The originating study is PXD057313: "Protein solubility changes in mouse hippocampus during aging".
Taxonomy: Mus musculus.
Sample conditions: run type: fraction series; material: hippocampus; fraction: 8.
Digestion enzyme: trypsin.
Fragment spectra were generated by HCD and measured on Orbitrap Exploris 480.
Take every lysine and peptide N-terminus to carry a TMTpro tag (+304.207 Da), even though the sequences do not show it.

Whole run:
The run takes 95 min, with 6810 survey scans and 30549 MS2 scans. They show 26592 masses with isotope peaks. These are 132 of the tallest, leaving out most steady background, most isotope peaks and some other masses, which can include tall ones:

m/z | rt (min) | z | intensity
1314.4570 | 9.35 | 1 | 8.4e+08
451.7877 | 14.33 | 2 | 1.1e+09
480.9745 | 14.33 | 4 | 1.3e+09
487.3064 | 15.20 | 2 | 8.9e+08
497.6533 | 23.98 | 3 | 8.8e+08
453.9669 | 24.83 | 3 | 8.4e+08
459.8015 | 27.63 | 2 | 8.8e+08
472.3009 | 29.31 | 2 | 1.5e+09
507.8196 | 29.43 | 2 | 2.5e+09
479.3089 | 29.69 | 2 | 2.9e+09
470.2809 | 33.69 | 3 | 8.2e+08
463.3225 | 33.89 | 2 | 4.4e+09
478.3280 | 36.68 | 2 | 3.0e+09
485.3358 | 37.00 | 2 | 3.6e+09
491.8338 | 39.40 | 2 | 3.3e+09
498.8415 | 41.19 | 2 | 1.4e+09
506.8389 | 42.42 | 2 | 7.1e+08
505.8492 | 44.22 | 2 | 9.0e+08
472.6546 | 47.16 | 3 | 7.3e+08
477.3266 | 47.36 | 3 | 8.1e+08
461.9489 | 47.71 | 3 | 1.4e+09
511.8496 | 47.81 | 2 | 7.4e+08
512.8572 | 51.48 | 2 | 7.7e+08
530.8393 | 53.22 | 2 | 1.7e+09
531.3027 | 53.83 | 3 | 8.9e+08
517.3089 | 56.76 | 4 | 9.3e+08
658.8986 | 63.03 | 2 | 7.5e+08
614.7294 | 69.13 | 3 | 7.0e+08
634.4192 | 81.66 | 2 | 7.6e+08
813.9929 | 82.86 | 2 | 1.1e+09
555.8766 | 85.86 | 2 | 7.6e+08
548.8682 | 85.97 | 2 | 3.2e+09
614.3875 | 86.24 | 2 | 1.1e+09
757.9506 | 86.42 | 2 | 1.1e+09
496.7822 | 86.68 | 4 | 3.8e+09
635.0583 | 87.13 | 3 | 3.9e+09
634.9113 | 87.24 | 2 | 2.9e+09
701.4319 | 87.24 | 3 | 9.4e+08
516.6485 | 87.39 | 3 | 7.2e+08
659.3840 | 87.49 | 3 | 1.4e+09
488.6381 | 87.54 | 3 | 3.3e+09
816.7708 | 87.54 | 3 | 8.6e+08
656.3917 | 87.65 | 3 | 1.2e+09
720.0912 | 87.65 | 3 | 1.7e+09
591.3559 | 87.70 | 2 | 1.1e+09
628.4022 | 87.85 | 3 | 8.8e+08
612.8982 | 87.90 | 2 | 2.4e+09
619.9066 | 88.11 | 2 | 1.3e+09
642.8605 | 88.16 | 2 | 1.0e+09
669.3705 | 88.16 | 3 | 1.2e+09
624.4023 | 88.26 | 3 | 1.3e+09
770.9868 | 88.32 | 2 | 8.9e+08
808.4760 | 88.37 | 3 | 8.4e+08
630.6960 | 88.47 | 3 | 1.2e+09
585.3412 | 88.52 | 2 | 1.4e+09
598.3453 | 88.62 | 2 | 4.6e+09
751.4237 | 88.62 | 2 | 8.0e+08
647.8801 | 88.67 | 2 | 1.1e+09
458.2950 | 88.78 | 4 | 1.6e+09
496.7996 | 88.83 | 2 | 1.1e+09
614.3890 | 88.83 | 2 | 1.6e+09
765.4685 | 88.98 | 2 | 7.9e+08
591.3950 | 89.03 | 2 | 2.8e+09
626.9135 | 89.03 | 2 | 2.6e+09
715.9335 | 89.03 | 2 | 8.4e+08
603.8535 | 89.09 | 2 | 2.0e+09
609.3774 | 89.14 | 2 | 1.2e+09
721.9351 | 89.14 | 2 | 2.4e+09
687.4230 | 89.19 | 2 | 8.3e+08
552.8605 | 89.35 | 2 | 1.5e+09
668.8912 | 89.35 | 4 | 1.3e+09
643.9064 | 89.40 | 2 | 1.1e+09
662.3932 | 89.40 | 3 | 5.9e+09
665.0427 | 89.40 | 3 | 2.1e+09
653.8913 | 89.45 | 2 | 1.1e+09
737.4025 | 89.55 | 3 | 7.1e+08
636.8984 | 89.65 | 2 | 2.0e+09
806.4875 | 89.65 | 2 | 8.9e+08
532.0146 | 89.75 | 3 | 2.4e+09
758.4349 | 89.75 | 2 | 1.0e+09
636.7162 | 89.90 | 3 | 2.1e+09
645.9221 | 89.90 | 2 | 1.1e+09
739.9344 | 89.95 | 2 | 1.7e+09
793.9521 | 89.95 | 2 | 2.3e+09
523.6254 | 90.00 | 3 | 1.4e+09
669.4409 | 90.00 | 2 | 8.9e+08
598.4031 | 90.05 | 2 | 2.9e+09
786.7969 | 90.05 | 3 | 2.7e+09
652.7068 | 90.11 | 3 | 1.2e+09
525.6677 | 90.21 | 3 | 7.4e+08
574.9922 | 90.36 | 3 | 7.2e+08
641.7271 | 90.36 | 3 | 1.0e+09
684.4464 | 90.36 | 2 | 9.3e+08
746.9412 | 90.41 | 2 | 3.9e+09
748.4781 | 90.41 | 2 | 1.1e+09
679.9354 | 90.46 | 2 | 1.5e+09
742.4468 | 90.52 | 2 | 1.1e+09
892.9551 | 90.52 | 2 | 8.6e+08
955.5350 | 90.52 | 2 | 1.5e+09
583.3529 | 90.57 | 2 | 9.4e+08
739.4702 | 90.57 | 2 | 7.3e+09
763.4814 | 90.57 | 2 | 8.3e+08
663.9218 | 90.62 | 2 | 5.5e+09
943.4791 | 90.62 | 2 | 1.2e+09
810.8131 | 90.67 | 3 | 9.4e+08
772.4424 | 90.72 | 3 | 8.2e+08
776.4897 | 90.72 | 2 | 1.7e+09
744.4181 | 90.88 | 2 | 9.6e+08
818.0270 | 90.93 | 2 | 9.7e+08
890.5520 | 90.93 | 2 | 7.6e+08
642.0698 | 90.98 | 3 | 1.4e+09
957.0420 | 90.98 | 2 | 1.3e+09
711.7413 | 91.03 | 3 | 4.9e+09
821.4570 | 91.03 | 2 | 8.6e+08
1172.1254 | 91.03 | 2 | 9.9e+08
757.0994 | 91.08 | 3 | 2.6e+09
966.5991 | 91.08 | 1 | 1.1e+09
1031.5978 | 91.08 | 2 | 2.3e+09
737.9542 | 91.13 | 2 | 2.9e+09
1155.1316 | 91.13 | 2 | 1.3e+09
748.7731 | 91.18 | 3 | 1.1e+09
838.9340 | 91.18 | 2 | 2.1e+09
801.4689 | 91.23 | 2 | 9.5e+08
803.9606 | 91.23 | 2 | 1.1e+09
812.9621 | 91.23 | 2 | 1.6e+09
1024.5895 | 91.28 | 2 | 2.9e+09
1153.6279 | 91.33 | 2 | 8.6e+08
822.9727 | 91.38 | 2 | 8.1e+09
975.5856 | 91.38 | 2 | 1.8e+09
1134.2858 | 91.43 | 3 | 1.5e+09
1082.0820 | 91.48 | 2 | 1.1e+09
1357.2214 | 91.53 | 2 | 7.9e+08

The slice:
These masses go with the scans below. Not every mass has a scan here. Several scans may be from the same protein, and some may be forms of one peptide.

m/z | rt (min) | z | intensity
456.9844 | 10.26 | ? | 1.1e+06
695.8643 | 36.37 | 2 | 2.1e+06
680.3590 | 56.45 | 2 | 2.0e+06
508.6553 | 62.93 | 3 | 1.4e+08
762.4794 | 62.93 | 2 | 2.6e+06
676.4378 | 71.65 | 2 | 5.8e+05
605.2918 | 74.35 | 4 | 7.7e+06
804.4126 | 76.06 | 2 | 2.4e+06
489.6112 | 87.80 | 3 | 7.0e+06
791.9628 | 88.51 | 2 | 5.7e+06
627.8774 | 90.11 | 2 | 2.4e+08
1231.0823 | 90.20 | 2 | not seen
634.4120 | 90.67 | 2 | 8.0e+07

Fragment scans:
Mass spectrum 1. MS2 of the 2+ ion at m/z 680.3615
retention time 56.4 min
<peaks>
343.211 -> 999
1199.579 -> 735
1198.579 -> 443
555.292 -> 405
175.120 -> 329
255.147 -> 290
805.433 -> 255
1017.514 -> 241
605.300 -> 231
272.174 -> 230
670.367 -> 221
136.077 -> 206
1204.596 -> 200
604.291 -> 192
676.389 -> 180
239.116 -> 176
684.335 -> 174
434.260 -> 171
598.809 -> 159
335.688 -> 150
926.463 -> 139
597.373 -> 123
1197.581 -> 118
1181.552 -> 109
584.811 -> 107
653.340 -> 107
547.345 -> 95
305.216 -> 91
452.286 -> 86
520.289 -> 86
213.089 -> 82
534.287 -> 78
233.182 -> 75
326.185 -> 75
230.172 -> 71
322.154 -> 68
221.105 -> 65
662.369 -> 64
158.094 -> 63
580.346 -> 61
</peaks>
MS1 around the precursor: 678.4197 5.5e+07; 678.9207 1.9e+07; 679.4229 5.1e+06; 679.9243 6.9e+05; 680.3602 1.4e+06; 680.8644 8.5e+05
Fragment ions: y1 +R 175.12; y2 +P 272.17; y3 +A 343.21; y5 +PD 555.29; y6 +E 684.34; y8 +LE 926.46; b1 +E 434.26; b2 +L 547.35; b3 +E 676.39; b4 +E 805.43; b6 +PD 1017.51; y1-NH3 158.09; y2-NH3 255.15; y3-NH3 326.19; int PD 213.09; tag ion 305.22
ID: ELEEPDAPR
Assignment confidence: 0.99
Source protein: Rab11 family-interacting protein 3 (Rab11fip3, Q8CHD8)

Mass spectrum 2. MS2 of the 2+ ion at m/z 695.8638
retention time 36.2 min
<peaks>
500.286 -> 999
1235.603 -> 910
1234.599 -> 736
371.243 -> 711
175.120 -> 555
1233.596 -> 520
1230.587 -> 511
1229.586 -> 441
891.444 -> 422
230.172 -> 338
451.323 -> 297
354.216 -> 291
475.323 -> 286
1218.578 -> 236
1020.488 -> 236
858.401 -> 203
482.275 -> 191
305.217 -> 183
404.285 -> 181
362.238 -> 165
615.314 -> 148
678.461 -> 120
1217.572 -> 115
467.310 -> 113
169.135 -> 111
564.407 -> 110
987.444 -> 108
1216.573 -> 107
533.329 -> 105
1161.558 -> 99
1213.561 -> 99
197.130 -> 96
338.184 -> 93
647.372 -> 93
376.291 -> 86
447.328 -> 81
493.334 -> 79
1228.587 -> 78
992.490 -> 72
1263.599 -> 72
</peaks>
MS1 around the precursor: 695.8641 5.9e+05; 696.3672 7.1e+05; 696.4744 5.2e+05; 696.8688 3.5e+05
Fragment ions: y1 +R 175.12; y3 +PV 371.24; y4 +E 500.29; y5 +D 615.31; y7 +NE 858.40; y8 +E 987.44; b1 +V 404.29; b2 +E 533.33; b3 +N 647.37; b5 +ED 891.44; b6 +E 1020.49; y3-NH3 354.22; y4-H2O 482.28; a1 376.29; a6 992.49; int PV-CO 169.14; int PV 197.13; tag ion 305.22
ID: VENEDEPVR
Assignment confidence: 0.99
Source protein: Isoform 2 of Phosphatidylinositol 4-kinase beta (Pi4kb, Q8BKC8-2)

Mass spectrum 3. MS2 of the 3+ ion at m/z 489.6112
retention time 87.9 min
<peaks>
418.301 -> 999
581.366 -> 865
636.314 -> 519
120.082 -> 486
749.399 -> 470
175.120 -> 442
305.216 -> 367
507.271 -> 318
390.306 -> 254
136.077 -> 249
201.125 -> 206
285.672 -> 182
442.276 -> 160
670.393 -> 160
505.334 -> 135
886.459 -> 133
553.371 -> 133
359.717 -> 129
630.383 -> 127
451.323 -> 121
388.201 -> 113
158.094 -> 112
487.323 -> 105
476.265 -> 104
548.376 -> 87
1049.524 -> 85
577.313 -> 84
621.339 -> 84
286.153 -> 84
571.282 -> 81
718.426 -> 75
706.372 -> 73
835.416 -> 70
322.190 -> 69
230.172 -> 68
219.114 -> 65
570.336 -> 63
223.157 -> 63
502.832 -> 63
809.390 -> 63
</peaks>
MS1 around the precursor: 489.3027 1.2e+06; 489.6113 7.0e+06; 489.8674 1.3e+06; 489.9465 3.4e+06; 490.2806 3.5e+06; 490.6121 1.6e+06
Fragment ions: y1 +R 175.12; y4 +GFQ 507.27; y5 +E 636.31; y6 +L 749.40; y7 +H 886.46; y8 +Y 1049.52; b1 +L 418.30; b2 +Y 581.37; b3 +H 718.43; b3++ 359.72; y1-NH3 158.09; y2-NH3 286.15; a1 390.31; a2 553.37; F immonium 120.08; Y immonium 136.08; tag ion 305.22
ID: LYHLEGFQR
Assignment confidence: 0.99
Source protein: PH and SEC7 domain-containing protein 2 (Psd2, Q6P1I6)

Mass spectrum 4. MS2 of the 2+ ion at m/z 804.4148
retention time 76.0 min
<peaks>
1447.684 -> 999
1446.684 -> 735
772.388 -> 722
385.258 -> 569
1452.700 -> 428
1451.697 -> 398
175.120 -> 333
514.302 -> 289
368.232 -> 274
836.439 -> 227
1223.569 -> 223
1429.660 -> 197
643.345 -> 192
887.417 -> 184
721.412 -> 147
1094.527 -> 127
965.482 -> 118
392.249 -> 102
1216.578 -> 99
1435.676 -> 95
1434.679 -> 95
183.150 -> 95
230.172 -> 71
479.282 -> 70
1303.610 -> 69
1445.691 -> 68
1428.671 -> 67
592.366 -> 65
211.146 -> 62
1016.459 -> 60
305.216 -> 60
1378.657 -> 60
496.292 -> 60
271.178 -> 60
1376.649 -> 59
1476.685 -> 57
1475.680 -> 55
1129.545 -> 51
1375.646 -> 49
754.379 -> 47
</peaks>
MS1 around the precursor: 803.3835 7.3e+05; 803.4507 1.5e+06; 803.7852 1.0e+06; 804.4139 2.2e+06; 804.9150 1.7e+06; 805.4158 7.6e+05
Fragment ions: y1 +R 175.12; y3 +PI 385.26; y4 +E 514.30; y5 +E 643.35; y6 +E 772.39; y7 +D 887.42; y8 +E 1016.46; y9 +L 1129.55; y10 +S 1216.58; b1 +S 392.25; b2 +S 479.28; b3 +L 592.37; b4 +E 721.41; b5 +D 836.44; b6 +E 965.48; b7 +E 1094.53; b8 +E 1223.57; y2-NH3 271.18; y3-NH3 368.23; y4-H2O 496.29; y6-H2O 754.38; int PI-CO 183.15; int PI 211.15; tag ion 305.22
ID: SSLEDEEEPIR
Assignment confidence: 0.99
Source protein: G-protein coupled receptor-associated sorting protein 1 (Gprasp1, Q5U4C1)

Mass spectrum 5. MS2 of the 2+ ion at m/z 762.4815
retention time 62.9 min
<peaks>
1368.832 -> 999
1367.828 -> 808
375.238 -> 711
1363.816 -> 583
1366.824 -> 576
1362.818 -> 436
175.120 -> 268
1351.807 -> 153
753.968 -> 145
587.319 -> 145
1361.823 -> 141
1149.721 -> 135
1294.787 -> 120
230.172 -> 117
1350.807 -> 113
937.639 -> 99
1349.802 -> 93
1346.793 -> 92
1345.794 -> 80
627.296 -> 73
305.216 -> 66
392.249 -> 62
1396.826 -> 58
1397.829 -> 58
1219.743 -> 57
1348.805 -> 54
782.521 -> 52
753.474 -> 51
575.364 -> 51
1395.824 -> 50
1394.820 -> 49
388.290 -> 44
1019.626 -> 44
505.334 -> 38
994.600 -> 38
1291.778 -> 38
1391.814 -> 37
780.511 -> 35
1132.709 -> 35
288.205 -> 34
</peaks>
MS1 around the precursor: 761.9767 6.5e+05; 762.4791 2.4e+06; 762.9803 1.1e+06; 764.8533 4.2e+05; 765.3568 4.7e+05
Fragment ions: y1 +R 175.12; y2 +I 288.21; y3 +S 375.24; y5 +PD 587.32; y6 +K 1019.63; y7 +L 1132.71; b1 +S 392.25; b2 +L 505.33; b3 +K 937.64; b5 +PD 1149.72; b5++ 575.36; parent-H2O++ 753.47; parent-NH3++ 753.97; tag ion 305.22
ID: SLKPDSIR
Assignment confidence: 0.99
Source protein: Aflatoxin B1 aldehyde reductase member 2 (Akr7a2, Q8CG76)

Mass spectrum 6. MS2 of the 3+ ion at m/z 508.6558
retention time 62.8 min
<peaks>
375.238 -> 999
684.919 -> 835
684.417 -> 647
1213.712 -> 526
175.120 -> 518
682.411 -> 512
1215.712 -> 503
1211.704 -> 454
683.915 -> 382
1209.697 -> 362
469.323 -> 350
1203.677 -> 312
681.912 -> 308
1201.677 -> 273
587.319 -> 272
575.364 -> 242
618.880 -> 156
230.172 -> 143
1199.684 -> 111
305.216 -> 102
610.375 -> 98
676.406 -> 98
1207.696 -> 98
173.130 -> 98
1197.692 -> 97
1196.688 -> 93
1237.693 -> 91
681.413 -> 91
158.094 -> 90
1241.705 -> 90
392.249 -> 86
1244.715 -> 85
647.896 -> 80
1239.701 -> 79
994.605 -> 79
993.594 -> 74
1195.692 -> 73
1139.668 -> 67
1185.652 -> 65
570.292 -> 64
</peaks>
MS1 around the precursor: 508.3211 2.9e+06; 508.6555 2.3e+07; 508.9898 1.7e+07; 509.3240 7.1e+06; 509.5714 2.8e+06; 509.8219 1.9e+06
The same neutral mass as scan 5, in a different charge state and at about the same time. Shared peaks include that scan's b1, b5++, y1, y3 and y5.
Fragment ions: y1 +R 175.12; y3 +SI 375.24; y5 +PD 587.32; b1 +S 392.25; b3++ +LK 469.32; b5++ +PD 575.36; b6++ +S 618.88; y1-NH3 158.09; y5-NH3 570.29; tag ion 305.22
ID: SLKPDSIR
Assignment confidence: 0.99
Source protein: Aflatoxin B1 aldehyde reductase member 2 (Akr7a2, Q8CG76)

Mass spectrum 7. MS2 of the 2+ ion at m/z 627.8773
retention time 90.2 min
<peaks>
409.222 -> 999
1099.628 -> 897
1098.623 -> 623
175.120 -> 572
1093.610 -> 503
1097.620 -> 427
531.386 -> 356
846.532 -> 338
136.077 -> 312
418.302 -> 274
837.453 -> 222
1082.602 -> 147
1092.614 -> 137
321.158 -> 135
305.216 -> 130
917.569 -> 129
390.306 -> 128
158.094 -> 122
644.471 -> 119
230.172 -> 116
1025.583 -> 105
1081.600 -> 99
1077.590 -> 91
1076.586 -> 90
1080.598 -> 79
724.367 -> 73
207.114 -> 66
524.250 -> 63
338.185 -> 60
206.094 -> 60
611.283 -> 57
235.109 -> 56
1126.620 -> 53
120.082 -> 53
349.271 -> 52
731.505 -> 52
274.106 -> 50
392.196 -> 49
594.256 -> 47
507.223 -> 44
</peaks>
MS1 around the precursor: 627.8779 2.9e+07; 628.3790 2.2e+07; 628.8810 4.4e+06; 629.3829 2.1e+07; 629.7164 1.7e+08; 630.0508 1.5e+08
Fragment ions: y1 +R 175.12; y2 +Y 338.19; y3 +A 409.22; y4 +D 524.25; y5 +S 611.28; y6 +I 724.37; y7 +L 837.45; b1 +I 418.30; b2 +L 531.39; b3 +I 644.47; b4 +S 731.51; b5 +D 846.53; b6 +A 917.57; y1-NH3 158.09; y2-NH3 321.16; y3-NH3 392.20; y4-NH3 507.22; y5-NH3 594.26; a1 390.31; int AY-CO 207.11; int AY 235.11; int SDA 274.11; Y immonium 136.08; tag ion 305.22
ID: ILISDAYR
Assignment confidence: 0.99
Source protein: Mitochondrial inner membrane m-AAA protease component AFG3L2 (Afg3l2, Q8JZQ2)

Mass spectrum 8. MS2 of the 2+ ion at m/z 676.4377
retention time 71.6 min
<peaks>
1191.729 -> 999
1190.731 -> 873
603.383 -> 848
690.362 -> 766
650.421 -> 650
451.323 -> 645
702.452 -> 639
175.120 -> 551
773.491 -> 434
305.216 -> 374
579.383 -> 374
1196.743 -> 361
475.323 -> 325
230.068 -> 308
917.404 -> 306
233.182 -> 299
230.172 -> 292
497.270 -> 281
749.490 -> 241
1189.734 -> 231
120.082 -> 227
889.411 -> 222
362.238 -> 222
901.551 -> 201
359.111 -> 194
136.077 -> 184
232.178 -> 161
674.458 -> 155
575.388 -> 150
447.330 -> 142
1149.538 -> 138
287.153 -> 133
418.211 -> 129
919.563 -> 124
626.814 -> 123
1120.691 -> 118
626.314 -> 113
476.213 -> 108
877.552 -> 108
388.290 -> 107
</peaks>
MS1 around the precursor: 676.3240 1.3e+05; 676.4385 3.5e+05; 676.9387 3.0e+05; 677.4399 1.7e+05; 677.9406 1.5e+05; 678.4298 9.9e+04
Fragment ions: y1 +K 451.32; y2 +Q 579.38; y3 +A 650.42; y4 +V 749.49; y5 +Q 877.55; b1 +G 362.24; b2 +L 475.32; b3 +Q 603.38; b4 +V 702.45; b5 +A 773.49; b6 +Q 901.55; a2 447.33; a3 575.39; a4 674.46; tag ion 305.22
ID: GLQVAQK
Assignment confidence: 0.99
Source protein: Kinesin-like protein KIF21B (Kif21b, Q9QXL1)

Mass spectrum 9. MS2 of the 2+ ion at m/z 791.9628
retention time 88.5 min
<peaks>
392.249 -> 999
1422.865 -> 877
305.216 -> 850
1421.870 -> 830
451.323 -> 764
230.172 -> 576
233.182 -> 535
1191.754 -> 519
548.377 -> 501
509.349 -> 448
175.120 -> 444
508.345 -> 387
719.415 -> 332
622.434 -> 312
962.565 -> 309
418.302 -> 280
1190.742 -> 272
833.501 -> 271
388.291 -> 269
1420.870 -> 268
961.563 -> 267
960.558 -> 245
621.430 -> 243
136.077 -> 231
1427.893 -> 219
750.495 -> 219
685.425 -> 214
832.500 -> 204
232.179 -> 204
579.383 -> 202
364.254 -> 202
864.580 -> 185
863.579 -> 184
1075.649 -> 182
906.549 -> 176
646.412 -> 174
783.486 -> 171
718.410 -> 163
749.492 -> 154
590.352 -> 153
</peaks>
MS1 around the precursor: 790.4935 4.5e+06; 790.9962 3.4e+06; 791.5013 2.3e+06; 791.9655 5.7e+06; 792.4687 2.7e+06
Fragment ions: y1 +K 451.32; y5 906.55; b1 +S 392.25; b3 +PT 590.35; a1 364.25; tag ion 305.22
ID: SPTSPLNMK
Assignment confidence: 0.95
Source protein: SWI/SNF-related matrix-associated actin-dependent regulator of chromatin subfamily A member 1 (Smarca1, Q6PGB8)

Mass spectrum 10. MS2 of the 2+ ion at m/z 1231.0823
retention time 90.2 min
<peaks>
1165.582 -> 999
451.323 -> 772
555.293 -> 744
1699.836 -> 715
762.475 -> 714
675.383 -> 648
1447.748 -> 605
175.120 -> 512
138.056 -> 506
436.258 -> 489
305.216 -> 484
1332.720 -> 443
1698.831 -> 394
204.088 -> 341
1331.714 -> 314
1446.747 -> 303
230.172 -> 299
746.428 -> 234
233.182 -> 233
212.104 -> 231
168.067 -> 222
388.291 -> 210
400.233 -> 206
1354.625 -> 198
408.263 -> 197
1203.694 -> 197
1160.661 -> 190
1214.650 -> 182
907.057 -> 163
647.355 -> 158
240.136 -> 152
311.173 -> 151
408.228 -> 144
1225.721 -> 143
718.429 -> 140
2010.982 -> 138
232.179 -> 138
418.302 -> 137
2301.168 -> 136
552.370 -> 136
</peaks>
Fragment ions: y1 +R 175.12; y12 1354.63; b1 +M 436.26; a1 408.26; tag ion 305.22
ID: MEQELGDEEYTGVEATEAR
Assignment confidence: 0.60
Source protein: Guanine nucleotide exchange protein SMCR8 (Smcr8, Q3UMB5), if the peptide is right

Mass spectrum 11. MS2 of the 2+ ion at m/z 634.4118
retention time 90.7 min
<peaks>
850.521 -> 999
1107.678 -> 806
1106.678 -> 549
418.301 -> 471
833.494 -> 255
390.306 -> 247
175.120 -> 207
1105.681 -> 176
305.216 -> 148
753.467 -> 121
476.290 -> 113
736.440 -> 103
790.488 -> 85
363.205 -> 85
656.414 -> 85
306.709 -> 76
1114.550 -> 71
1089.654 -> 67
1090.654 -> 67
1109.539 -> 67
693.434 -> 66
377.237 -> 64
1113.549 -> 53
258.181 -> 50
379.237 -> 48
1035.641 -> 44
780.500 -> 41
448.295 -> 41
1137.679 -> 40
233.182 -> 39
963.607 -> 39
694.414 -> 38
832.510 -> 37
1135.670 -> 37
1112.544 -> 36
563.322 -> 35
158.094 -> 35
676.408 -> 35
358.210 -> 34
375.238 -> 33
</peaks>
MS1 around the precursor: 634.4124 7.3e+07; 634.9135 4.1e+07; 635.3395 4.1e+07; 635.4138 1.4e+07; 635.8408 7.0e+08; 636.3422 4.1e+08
Fragment ions: y1 +R 175.12; y3 +SL 375.24; y6 +PAI 656.41; y7 +P 753.47; y7++ 377.24; y8 +P 850.52; b1 +L 418.30; b5 780.50; y1-NH3 158.09; y3-NH3 358.21; y7-NH3 736.44; y8-H2O 832.51; y8-NH3 833.49; a1 390.31; int PPPA 363.21; int PPAI 379.24; int PPPAI 476.29; int PPPAIS 563.32; tag ion 305.22
ID: LPPPAISLR
Assignment confidence: 0.99
Source protein: SH3 and multiple ankyrin repeat domains protein 1 (Shank1, D3YZU1)

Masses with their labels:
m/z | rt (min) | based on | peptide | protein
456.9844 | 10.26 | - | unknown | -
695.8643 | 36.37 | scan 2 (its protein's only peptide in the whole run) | VENEDEPVR | Pi4kb (rests on one peptide)
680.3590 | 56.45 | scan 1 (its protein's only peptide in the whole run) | ELEEPDAPR | Rab11fip3 (rests on one peptide)
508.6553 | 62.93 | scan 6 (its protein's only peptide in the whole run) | SLKPDSIR | Akr7a2 (rests on one peptide)
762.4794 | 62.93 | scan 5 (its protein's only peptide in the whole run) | SLKPDSIR | Akr7a2 (rests on one peptide)
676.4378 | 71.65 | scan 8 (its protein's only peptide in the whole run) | GLQVAQK | Kif21b (rests on one peptide)
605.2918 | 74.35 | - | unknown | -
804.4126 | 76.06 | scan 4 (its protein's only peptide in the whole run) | SSLEDEEEPIR | Gprasp1 (rests on one peptide)
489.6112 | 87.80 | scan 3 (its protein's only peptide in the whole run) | LYHLEGFQR | Psd2 (rests on one peptide)
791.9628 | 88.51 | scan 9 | SPTSPLNMK | Smarca1
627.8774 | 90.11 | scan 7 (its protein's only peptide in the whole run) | ILISDAYR | Afg3l2 (rests on one peptide)
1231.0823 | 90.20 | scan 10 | MEQELGDEEYTGVEATEAR (uncertain) | Smcr8, if the peptide is right
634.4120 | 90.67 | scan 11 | LPPPAISLR | Shank1